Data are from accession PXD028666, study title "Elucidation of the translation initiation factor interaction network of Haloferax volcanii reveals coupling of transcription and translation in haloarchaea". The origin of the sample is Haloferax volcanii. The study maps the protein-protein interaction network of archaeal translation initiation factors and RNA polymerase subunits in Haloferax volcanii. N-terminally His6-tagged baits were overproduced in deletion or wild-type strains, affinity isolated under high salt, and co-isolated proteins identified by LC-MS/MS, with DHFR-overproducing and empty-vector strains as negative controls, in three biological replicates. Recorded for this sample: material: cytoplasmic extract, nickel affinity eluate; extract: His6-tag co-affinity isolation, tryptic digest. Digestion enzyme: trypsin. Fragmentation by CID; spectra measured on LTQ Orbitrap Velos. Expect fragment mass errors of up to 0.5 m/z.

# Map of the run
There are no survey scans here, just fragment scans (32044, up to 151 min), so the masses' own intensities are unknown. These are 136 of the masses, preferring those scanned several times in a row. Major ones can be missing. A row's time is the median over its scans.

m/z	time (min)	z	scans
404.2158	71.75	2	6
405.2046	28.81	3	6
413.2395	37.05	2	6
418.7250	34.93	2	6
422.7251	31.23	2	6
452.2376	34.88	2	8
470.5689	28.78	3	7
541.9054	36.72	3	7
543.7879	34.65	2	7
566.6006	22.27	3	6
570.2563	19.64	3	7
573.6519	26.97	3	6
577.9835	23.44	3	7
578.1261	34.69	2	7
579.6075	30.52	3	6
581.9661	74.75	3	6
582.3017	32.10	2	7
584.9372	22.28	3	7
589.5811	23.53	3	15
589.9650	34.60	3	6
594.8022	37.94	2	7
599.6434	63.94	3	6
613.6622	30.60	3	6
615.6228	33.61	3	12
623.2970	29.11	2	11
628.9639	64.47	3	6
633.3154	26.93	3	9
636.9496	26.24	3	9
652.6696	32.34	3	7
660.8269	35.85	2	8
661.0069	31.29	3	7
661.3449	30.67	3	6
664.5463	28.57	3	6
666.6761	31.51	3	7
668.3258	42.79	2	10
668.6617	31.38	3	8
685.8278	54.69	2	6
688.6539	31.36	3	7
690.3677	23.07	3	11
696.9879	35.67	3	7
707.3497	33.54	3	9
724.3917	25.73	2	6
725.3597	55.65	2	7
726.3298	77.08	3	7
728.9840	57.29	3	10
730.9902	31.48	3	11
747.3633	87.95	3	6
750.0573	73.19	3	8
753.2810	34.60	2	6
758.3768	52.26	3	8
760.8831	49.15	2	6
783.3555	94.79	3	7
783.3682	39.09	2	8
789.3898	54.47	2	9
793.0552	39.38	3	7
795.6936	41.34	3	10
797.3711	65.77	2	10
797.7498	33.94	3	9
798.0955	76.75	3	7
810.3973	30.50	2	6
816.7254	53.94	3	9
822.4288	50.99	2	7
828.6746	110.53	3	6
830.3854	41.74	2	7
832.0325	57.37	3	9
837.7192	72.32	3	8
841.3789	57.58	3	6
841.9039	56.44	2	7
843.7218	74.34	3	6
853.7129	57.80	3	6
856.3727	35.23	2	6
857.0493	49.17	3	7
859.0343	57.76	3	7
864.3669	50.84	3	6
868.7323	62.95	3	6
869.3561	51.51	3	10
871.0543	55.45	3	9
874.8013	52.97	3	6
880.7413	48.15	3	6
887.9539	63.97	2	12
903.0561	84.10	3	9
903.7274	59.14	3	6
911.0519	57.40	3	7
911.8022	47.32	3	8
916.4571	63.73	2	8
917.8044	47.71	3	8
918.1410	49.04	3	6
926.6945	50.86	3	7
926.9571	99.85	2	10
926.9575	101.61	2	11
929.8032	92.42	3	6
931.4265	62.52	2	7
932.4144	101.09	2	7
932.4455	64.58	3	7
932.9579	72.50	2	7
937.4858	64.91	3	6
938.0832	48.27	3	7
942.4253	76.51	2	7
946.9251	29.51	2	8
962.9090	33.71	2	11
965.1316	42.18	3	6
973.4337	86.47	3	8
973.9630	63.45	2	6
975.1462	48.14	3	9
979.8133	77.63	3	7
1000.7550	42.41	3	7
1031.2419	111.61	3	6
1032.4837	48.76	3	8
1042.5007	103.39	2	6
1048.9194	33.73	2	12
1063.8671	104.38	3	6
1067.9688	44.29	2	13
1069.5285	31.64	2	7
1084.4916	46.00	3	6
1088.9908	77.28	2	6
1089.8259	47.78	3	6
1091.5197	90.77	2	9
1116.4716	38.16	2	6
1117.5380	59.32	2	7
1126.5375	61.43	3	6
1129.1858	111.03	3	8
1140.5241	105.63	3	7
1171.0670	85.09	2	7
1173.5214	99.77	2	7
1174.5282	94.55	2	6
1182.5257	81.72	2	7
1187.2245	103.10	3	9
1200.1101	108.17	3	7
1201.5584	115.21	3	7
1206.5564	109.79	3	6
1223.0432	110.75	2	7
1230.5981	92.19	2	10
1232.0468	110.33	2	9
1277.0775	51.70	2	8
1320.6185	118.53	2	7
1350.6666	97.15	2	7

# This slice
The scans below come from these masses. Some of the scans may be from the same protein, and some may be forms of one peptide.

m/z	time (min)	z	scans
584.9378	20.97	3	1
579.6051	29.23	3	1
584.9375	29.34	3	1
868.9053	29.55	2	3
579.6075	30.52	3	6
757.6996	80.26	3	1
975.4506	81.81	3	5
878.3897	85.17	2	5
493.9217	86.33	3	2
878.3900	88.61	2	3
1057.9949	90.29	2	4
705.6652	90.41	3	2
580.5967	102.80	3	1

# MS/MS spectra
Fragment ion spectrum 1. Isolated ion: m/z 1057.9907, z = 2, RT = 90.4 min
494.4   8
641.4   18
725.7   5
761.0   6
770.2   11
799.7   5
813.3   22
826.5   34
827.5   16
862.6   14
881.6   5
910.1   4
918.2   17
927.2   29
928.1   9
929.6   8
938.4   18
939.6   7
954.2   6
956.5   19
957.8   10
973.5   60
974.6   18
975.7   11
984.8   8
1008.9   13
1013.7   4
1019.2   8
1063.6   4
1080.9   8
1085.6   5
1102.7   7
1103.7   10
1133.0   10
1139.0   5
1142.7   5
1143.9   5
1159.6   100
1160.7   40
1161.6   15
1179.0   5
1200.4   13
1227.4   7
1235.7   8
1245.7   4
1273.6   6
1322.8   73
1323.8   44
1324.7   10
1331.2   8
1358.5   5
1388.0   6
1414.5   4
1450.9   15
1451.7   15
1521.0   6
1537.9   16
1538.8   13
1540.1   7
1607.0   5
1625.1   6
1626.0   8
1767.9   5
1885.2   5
Peaks accounted for:
  494.4 y4
  641.4 y5 +F
  826.5 y7 +GQ
  973.5 y8 +F
  1102.7 y9 +E
  1159.6 y10 +G
  1322.8 y11 +Y
  1450.9 y12 +K
  1537.9 y13 +S
  813.3 y14^2 +S
  862.6 y15^2 +V
  927.2 y16^2 +E
  956.5 b8
  1013.7 b9 +G
  1085.6 y9-NH3
  918.2 y16-H2O^2
  938.4 b8-H2O
  1767.9 b15-NH3
  827.5 y7 M+1
  974.6 y8 M+1
  1160.7 y10 M+1
  1323.8 y11 M+1
  1538.8 y13 M+1
Likeliest peptide: FDEVSSKYGEFGQFYVGR, 99%
Source protein: Heme-binding protein (JK351_12795, A0A8T5CGM3)

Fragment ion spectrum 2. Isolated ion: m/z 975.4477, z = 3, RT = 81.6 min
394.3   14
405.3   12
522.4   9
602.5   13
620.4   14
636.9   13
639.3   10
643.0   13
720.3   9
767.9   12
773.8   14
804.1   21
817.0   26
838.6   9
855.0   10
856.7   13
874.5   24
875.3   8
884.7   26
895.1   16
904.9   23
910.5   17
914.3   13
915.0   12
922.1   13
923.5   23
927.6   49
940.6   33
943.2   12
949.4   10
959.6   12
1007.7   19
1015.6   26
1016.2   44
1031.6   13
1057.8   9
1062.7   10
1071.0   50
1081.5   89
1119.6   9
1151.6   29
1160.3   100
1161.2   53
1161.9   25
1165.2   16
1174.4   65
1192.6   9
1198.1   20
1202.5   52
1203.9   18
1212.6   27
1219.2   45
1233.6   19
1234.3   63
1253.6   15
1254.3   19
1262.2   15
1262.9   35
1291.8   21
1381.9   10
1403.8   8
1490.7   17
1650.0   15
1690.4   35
Peaks accounted for:
  522.4 y4
  602.5 y10^2
  1015.6 y17^2
  1081.5 y18^2 +M
  1160.3 y20^2 +GT
  773.8 y20^3
  1233.6 y21^2 +F
  1262.2 y22^2 +G
  904.9 b18^2
  1202.5 b23^2
  620.4 y5-NH3
Likeliest peptide: AGEGSGFGTMGMFYTVKSEHRGDFVEK, 90%
Source protein: Heme-binding protein (JK351_12795, A0A8T5CGM3)

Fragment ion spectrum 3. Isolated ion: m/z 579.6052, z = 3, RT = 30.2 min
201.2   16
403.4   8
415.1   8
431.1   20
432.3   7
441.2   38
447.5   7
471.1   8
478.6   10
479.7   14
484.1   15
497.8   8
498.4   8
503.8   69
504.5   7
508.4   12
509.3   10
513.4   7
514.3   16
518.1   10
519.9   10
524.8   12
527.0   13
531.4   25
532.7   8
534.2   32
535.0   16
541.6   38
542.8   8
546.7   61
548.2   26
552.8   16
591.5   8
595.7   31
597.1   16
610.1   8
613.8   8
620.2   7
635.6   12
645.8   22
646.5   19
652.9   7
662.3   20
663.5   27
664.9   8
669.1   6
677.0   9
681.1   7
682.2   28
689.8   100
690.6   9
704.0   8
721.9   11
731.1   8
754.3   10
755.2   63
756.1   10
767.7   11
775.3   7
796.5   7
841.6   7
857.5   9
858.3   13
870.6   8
Peaks accounted for:
  441.2 y8^2
  498.4 y9^2 +D
  527.0 y10^2 +G
  595.7 y11^2 +H
  645.8 y12^2 +T
  689.8 y13^2 +S
  755.2 y14^2 +M
  503.8 y14^3
  541.6 y15^3 +L
  548.2 b5
  857.5 b8 +HGD
  479.7 b9^2 +T
  508.4 b10^2 +G
  767.7 b14^2
  201.2 a2
Likeliest peptide: DLMSTHGDTGRQYAGK, 99%
Source protein: Heme-binding protein (JK351_12795, A0A8T5CGM3)

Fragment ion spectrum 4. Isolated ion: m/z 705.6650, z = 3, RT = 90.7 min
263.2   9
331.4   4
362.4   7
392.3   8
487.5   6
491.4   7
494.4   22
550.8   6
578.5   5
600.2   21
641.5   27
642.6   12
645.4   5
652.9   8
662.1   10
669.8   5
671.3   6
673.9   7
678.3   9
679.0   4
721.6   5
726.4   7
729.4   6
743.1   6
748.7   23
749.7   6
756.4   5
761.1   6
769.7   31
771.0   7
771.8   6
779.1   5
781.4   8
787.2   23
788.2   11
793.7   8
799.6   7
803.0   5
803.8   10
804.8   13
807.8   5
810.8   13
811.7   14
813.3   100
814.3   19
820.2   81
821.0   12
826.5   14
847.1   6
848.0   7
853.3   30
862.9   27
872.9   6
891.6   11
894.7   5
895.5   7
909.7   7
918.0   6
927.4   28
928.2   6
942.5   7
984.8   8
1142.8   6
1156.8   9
Same neutral mass as scan 1, at another charge and at about the same time. Shared peaks include scan 1's y4, y5, y7, y14^2, y15^2 and y16^2.
Peaks accounted for:
  331.4 y3 +VGR
  494.4 y4 +Y
  641.5 y5 +F
  826.5 y7 +GQ
  487.5 y8^2 +F
  662.1 y11^2 +YGE
  769.7 y13^2 +SK
  813.3 y14^2 +S
  862.9 y15^2 +V
  927.4 y16^2 +E
  984.8 y17^2 +D
  263.2 b2 +FD
  392.3 b3 +E
  491.4 b4 +V
  578.5 b5 +S
  645.4 b11^2
  673.9 b12^2 +G
  811.7 b14^2 +QF
  942.5 b16^2 +YV
  652.9 y11-H2O^2
  642.6 y5 M+1
Likeliest peptide: FDEVSSKYGEFGQFYVGR, 99%
Source protein: Heme-binding protein (JK351_12795, A0A8T5CGM3)

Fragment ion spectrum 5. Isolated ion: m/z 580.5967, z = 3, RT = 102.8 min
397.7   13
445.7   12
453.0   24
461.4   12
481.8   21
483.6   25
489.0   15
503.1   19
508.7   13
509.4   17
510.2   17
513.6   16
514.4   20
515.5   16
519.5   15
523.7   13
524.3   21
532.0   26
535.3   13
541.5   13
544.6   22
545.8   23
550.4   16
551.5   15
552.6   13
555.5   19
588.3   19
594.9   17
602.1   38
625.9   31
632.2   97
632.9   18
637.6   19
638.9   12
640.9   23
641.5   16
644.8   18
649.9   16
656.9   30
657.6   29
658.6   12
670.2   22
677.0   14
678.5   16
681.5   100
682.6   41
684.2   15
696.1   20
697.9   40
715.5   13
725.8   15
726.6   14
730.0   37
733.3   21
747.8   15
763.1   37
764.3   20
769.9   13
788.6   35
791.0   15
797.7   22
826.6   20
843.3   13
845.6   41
Against scan 2, the neutral mass is about 1184.55 Da lighter. Moved by the same mass, divided by the ion's charge: scan 2's y18^2 to 489.0 (y8^2 here), y21^2 to 641.5 (y11^2 here), y22^2 to 670.2 (y12^2 here).
Peaks accounted for:
  657.6 y5
  788.6 y6 +M
  845.6 y7 +G
  489.0 y8^2 +M
  641.5 y11^2 +FGT
  670.2 y12^2 +G
  797.7 b16^2 or y15-H2O^2
  658.6 y5 M+1
Likeliest peptide: AGEGSGFGTMGMFYTVK, 90%
Source protein: Heme-binding protein (JK351_12795, A0A8T5CGM3)

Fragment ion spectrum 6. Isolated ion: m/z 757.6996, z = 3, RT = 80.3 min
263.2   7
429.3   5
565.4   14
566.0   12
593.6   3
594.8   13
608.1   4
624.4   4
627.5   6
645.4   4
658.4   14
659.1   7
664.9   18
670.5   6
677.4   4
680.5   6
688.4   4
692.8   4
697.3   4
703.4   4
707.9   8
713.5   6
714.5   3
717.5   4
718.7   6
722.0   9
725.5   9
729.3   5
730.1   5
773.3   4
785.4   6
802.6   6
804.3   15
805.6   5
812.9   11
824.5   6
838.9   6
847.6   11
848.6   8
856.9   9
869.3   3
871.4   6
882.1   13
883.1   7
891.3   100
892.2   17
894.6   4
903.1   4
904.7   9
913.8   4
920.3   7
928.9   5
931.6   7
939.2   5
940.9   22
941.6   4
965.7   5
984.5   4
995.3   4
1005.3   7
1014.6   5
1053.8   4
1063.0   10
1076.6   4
Compared with scan 4, the neutral mass is about 156.10 Da heavier. Recurring here: scan 4's b2 and b11^2. Moved by the same mass, divided by the ion's charge: scan 4's y13^2 to 847.6 (y14^2 here), y14^2 to 891.3 (y15^2 here), y15^2 to 940.9 (y16^2 here), y17^2 to 1063.0 (y18^2 here).
Peaks accounted for:
  658.4 y11^2
  804.3 y13^2 +KY
  847.6 y14^2 +S
  891.3 y15^2 +S
  940.9 y16^2 +V
  1063.0 y18^2 +DE
  263.2 b2 +FD
  645.4 b11^2
  882.1 y15-H2O^2
  565.4 y9^2 or y14^3
Likeliest peptide: FDEVSSKYGEFGQFYVGRR, 99%
Source protein: Heme-binding protein (JK351_12795, A0A8T5CGM3)

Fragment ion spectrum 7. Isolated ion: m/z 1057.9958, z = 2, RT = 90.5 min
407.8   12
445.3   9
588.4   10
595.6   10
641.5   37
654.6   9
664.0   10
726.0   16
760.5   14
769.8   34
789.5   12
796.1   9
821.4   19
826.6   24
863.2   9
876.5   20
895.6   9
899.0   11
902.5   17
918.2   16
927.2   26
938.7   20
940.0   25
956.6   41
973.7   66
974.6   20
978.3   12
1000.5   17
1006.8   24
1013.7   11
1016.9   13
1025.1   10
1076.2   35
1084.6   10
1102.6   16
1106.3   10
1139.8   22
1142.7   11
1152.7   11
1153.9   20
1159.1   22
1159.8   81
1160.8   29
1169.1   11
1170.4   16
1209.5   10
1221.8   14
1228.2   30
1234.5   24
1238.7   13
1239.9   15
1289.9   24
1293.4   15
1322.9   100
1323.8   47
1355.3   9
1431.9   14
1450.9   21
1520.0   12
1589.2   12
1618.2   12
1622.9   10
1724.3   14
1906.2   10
The same neutral mass as scan 4, at another charge and at about the same time. The peaks in common include scan 4's y5, y7 and y16^2.
Peaks accounted for:
  641.5 y5
  826.6 y7 +GQ
  973.7 y8 +F
  1102.6 y9 +E
  1159.8 y10 +G
  1322.9 y11 +Y
  1450.9 y12 +K
  726.0 y12^2
  927.2 y16^2
  956.6 b8
  1013.7 b9 +G
  1142.7 b10 +E
  1520.0 y13-H2O
  938.7 b8-H2O
  769.8 y13^2 or y6
  974.6 y8 M+1
  1160.8 y10 M+1
  1323.8 y11 M+1
Likeliest peptide: FDEVSSKYGEFGQFYVGR, 99%
Source protein: Heme-binding protein (JK351_12795, A0A8T5CGM3)

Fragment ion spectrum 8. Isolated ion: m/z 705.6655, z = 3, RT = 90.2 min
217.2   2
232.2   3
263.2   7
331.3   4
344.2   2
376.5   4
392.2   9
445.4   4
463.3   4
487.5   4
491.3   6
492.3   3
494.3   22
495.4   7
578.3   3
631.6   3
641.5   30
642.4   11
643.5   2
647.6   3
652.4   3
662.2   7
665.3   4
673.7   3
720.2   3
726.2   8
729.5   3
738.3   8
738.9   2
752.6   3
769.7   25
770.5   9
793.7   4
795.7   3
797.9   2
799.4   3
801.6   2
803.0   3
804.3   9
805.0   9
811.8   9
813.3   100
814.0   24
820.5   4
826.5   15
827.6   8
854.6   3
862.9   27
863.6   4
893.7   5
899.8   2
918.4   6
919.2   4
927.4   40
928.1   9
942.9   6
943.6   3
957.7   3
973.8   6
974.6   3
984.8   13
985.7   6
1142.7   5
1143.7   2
Same precursor as scan 4. Recurring here: that scan's y4, y5, y7, y13^2, y14^2, y15^2, y16^2 and y17^2.
Peaks accounted for:
  232.2 y2 +GR
  331.3 y3 +V
  494.3 y4 +Y
  641.5 y5 +F
  826.5 y7 +GQ
  726.2 y12^2
  769.7 y13^2 +S
  813.3 y14^2 +S
  862.9 y15^2 +V
  927.4 y16^2 +E
  984.8 y17^2 +D
  263.2 b2 +FD
  392.2 b3 +E
  491.3 b4 +V
  578.3 b5 +S
  665.3 b6 +S
  738.3 b13^2
  811.8 b14^2 +F
  463.3 a4
  495.4 y4 M+1
  642.4 y5 M+1
  827.6 y7 M+1
Likeliest peptide: FDEVSSKYGEFGQFYVGR, 99%
Source protein: Heme-binding protein (JK351_12795, A0A8T5CGM3)

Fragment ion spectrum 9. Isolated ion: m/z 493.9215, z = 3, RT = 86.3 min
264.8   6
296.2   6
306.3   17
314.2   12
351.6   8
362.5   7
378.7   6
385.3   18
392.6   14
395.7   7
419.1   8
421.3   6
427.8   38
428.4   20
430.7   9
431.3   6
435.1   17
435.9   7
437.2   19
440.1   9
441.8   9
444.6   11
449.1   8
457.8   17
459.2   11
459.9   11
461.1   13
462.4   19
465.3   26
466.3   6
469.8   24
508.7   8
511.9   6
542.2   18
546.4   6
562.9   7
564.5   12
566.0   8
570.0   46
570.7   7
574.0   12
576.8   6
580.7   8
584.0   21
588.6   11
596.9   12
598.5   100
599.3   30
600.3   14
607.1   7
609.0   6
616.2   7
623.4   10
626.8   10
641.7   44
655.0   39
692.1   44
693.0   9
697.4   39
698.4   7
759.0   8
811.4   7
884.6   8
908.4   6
Peaks accounted for:
  306.3 y2 +MR
  435.1 y3 +E
  598.5 y4 +Y
  697.4 y5 +V
  584.0 y9^2
  641.7 y10^2 +D
  692.1 y11^2 +T
  314.2 b3 +PTD
  392.6 b7^2
  441.8 b8^2 +V
  296.2 b3-H2O
  599.3 y4 M+1
  698.4 y5 M+1
Likeliest peptide: PTDIKDIVYEMR, 98%
Source protein: Heme-binding protein (JK351_12795, A0A8T5CGM3)

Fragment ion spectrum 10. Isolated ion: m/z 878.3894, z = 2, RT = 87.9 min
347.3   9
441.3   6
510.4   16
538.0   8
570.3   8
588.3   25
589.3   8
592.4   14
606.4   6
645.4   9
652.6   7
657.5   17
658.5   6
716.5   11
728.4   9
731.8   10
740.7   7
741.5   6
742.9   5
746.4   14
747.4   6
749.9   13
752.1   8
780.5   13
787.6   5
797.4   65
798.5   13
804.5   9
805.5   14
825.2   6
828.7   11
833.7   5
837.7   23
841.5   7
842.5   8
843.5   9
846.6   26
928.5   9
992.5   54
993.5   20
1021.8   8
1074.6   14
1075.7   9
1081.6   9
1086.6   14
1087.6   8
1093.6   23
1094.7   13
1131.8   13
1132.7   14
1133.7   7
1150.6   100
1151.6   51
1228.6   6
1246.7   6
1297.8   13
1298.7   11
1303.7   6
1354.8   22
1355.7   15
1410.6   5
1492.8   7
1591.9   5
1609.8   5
Peaks accounted for:
  347.3 y3 +TVK
  510.4 y4 +Y
  657.5 y5 +F
  804.5 y6 +M[Oxidation]
  992.5 y8 +MG
  1093.6 y9 +T
  1150.6 y10 +G
  1297.8 y11 +F
  1354.8 y12 +G
  749.9 y14^2 +GS
  606.4 b7
  1246.7 b13
  1132.7 y10-H2O
  441.3 b6-H2O
  588.3 b7-H2O
  645.4 b8-H2O
  746.4 b9-H2O
  1081.6 b12-H2O
  1228.6 b13-H2O
  1492.8 b15-H2O
  1591.9 b16-H2O
  658.5 y5 M+1
  993.5 y8 M+1
  1094.7 y9 M+1
  1151.6 y10 M+1
  1298.7 y11 M+1
  1355.7 y12 M+1
Likeliest peptide: AGEGSGFGTMGM[Oxidation]FYTVK, 90%; alternatively AGEGSGFGTM[Oxidation]GMFYTVK, 10%
Source protein: Heme-binding protein (JK351_12795, A0A8T5CGM3)

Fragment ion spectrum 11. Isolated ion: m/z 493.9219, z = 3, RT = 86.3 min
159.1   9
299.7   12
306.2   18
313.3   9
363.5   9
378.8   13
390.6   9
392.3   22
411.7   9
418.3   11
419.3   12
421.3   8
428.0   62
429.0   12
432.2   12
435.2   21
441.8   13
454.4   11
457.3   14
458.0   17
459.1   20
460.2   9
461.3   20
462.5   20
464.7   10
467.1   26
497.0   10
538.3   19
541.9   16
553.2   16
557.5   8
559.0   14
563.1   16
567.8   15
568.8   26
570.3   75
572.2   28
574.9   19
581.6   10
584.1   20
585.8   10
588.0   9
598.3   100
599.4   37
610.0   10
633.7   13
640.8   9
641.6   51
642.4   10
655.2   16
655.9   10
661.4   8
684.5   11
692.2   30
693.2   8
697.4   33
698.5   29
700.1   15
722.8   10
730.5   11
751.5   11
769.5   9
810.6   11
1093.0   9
Same precursor as scan 9 and at about the same time. Recurring here: scan 9's b8^2, y2, y3, y4, y5, y9^2, y10^2 and y11^2.
Peaks accounted for:
  306.2 y2 +MR
  435.2 y3 +E
  598.3 y4 +Y
  299.7 y4^2
  697.4 y5 +V
  810.6 y6 +I
  584.1 y9^2 +IKD
  641.6 y10^2 +D
  428.0 y10^3
  692.2 y11^2 +T
  392.3 b7^2
  441.8 b8^2 +V
  588.0 b10^2 +YE
  538.3 b5-NH3
  599.4 y4 M+1
Likeliest peptide: PTDIKDIVYEMR, 99%
Source protein: Heme-binding protein (JK351_12795, A0A8T5CGM3)

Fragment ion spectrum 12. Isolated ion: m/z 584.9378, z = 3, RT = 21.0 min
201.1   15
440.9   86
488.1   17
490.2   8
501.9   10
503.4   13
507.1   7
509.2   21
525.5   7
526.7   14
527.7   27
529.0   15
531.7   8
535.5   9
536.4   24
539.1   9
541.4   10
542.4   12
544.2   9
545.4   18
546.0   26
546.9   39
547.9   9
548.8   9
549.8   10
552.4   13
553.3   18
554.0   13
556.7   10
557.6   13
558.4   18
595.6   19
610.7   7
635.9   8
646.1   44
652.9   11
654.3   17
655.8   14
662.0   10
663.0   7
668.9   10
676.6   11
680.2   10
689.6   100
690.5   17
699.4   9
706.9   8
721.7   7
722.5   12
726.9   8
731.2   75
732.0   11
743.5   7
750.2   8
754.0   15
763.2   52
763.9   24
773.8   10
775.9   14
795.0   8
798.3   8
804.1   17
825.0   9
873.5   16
Compared with scan 3, this peptide measures about 16.00 Da heavier. Recurring here: that scan's y8^2, y10^2, y11^2, y12^2 and y13^2. Moved by the same mass, divided by the ion's charge: scan 3's b8 to 873.5, y14^2 to 763.2, y15^3 to 546.9.
Peaks accounted for:
  722.5 y6
  440.9 y8^2 +TG
  526.7 y10^2 +GD
  595.6 y11^2 +H
  646.1 y12^2 +T
  689.6 y13^2 +S
  763.2 y14^2 +M[Oxidation]
  546.9 y15^3 +L
  873.5 b8
  804.1 b15^2
  507.1 b10-H2O^2
  795.0 b15-H2O^2
  201.1 a2
Likeliest peptide: DLM[Oxidation]STHGDTGRQYAGK, 99%
Source protein: Heme-binding protein (JK351_12795, A0A8T5CGM3)

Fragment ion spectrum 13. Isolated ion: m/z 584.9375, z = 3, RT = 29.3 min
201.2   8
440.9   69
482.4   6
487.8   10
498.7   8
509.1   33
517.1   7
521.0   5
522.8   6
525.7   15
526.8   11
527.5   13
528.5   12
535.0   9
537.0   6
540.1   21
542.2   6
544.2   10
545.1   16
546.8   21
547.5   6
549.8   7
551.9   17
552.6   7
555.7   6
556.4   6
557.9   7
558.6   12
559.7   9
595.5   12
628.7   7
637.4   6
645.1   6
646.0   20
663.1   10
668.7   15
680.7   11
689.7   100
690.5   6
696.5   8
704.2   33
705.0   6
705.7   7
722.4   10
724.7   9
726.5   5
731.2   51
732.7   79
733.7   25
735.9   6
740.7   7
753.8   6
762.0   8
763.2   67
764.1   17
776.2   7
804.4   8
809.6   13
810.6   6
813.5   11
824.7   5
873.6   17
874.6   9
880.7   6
Same precursor as scan 12, but 8 min later. The peaks in common include scan 12's y6, y8^2, y11^2, y12^2, y13^2, y14^2 and y15^3.
Peaks accounted for:
  722.4 y6
  440.9 y8^2 +TG
  498.7 y9^2 +D
  595.5 y11^2 +HG
  646.0 y12^2 +T
  689.7 y13^2 +S
  763.2 y14^2 +M[Oxidation]
  509.1 y14^3
  546.8 y15^3 +L
  487.8 b9^2
  201.2 a2
Likeliest peptide: DLM[Oxidation]STHGDTGRQYAGK, 99%
Source protein: Heme-binding protein (JK351_12795, A0A8T5CGM3)

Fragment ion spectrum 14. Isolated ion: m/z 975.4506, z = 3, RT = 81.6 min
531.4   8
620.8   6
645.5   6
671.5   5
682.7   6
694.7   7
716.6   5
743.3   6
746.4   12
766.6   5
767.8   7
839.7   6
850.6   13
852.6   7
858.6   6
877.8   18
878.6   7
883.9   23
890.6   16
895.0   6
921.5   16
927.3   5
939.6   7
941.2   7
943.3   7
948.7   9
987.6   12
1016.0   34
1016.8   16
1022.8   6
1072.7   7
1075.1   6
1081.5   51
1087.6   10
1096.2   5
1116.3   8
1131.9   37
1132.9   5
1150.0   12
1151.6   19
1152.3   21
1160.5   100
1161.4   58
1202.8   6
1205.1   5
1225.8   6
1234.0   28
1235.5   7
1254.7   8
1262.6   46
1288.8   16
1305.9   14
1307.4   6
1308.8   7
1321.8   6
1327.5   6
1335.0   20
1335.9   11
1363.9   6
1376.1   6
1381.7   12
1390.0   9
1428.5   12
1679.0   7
Same precursor as scan 2 and at about the same time. The peaks in common include scan 2's y18^2, y21^2 and y22^2.
Peaks accounted for:
  850.6 y7
  987.6 y8 +H
  766.6 y13^2
  921.5 y15^2 +FY
  1081.5 y18^2 +MGM
  1131.9 y19^2 +T
  1234.0 y21^2 +FG
  1262.6 y22^2 +G
  1305.9 y23^2 +S
  1116.3 b21^2
  746.4 b9-H2O
  883.9 b25^3 or y24-H2O^3
  1390.0 b26^2 or y25-H2O^2
Likeliest peptide: AGEGSGFGTMGMFYTVKSEHRGDFVEK, 98%
Source protein: Heme-binding protein (JK351_12795, A0A8T5CGM3)

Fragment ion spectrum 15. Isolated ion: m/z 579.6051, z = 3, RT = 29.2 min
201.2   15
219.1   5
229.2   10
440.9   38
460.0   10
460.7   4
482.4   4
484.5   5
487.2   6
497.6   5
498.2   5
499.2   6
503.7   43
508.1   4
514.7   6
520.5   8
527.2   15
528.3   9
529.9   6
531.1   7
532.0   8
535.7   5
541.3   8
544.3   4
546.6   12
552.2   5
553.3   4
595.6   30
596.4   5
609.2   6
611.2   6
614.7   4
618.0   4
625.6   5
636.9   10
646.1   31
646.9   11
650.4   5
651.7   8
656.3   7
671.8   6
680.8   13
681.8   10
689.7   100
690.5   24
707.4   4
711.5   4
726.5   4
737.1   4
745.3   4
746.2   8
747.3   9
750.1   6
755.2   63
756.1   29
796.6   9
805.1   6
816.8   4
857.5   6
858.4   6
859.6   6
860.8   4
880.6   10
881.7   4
Same precursor as scan 3. Recurring here: that scan's b8, y8^2, y10^2, y11^2, y12^2, y13^2, y14^2 and y14^3.
Peaks accounted for:
  880.6 y8
  440.9 y8^2
  527.2 y10^2 +GD
  595.6 y11^2 +H
  646.1 y12^2 +T
  689.7 y13^2 +S
  460.0 y13^3
  755.2 y14^2 +M
  503.7 y14^3
  229.2 b2 +DL
  857.5 b8
  650.4 b12^2
  636.9 y12-H2O^2
  201.2 a2
  680.8 y13-NH3^2 or y13-H2O^2
  881.7 y8 M+1
Likeliest peptide: DLMSTHGDTGRQYAGK, 99%
Source protein: Heme-binding protein (JK351_12795, A0A8T5CGM3)

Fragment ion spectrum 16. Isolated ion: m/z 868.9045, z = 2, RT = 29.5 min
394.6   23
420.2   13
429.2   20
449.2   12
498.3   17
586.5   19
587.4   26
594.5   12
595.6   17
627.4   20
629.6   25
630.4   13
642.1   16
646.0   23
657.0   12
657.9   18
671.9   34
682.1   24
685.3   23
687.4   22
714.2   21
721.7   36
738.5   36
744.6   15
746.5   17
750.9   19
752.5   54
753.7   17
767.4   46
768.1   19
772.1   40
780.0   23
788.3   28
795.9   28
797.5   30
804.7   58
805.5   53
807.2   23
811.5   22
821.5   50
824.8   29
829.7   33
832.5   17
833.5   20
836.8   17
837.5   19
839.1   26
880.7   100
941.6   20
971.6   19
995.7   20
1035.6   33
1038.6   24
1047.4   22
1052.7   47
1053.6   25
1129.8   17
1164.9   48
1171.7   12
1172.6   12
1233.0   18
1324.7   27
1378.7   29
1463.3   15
The same neutral mass as scan 3, at another charge. Recurring here: that scan's b14^2, y9^2, y11^2 and y12^2.
Peaks accounted for:
  880.7 y8
  995.7 y9 +D
  498.3 y9^2
  1052.7 y10 +G
  595.6 y11^2 +H
  646.0 y12^2 +T
  811.5 y15^2 +LMS
  685.3 b6
  767.4 b14^2
  420.2 y4-H2O
  1172.6 y11-NH3
  429.2 b4-H2O
  714.2 a7
  586.5 b11^2 or y11-H2O^2
  1053.6 y10 M+1
Likeliest peptide: DLMSTHGDTGRQYAGK, 99%
Source protein: Heme-binding protein (JK351_12795, A0A8T5CGM3)

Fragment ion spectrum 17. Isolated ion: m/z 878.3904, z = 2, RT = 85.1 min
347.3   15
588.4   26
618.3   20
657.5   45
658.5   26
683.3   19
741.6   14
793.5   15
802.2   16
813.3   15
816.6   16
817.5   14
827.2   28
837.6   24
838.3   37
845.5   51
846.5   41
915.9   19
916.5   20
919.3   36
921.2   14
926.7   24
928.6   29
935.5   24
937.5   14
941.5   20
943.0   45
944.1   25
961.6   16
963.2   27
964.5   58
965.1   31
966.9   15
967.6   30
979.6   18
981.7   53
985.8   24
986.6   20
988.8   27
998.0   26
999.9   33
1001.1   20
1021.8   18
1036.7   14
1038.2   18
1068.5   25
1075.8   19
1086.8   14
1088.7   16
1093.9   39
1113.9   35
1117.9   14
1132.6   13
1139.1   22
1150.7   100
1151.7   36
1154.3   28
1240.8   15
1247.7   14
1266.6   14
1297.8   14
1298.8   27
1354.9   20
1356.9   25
Same precursor as scan 10, but 3 min earlier. A modification may sit on another residue here, which would move the fragments between the two sites. Recurring here: scan 10's y3, y5, y9, y10, y11 and y12.
Peaks accounted for:
  347.3 y3 +TVK
  657.5 y5 +FY
  845.5 y7 +GM
  1093.9 y9 +TM[Oxidation]
  1150.7 y10 +G
  1297.8 y11 +F
  1354.9 y12 +G
  1132.6 y10-H2O
  588.4 b7-H2O
  1151.7 y10 M+1
Likeliest peptide: AGEGSGFGTM[Oxidation]GMFYTVK, 90%
Source protein: Heme-binding protein (JK351_12795, A0A8T5CGM3)

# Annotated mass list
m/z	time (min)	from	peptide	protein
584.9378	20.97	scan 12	DLM[Oxidation]STHGDTGRQYAGK	Heme-binding protein (A0A8T5CGM3)
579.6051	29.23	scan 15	DLMSTHGDTGRQYAGK	Heme-binding protein (A0A8T5CGM3)
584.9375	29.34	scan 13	DLM[Oxidation]STHGDTGRQYAGK	Heme-binding protein (A0A8T5CGM3)
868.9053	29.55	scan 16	DLMSTHGDTGRQYAGK	Heme-binding protein (A0A8T5CGM3)
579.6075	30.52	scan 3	DLMSTHGDTGRQYAGK	Heme-binding protein (A0A8T5CGM3)
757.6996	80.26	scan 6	FDEVSSKYGEFGQFYVGRR	Heme-binding protein (A0A8T5CGM3)
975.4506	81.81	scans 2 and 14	AGEGSGFGTMGMFYTVKSEHRGDFVEK	Heme-binding protein (A0A8T5CGM3)
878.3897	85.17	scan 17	AGEGSGFGTM[Oxidation]GMFYTVK	Heme-binding protein (A0A8T5CGM3)
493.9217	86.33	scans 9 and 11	PTDIKDIVYEMR	Heme-binding protein (A0A8T5CGM3)
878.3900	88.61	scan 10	AGEGSGFGTMGM[Oxidation]FYTVK (site uncertain)	Heme-binding protein (A0A8T5CGM3)
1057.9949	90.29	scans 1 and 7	FDEVSSKYGEFGQFYVGR	Heme-binding protein (A0A8T5CGM3)
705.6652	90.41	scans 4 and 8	FDEVSSKYGEFGQFYVGR	Heme-binding protein (A0A8T5CGM3)
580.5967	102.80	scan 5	AGEGSGFGTMGMFYTVK	Heme-binding protein (A0A8T5CGM3)

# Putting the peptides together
- Scans 1, 2, 3, 4, 5, 6, 7, 8, 9, 10, 11, 12, 13, 14, 15, 16 and 17: 6 peptides of Heme-binding protein (JK351_12795, A0A8T5CGM3). These scans cover residues 173-188, 213-243 and 404-430 of its 501 residues.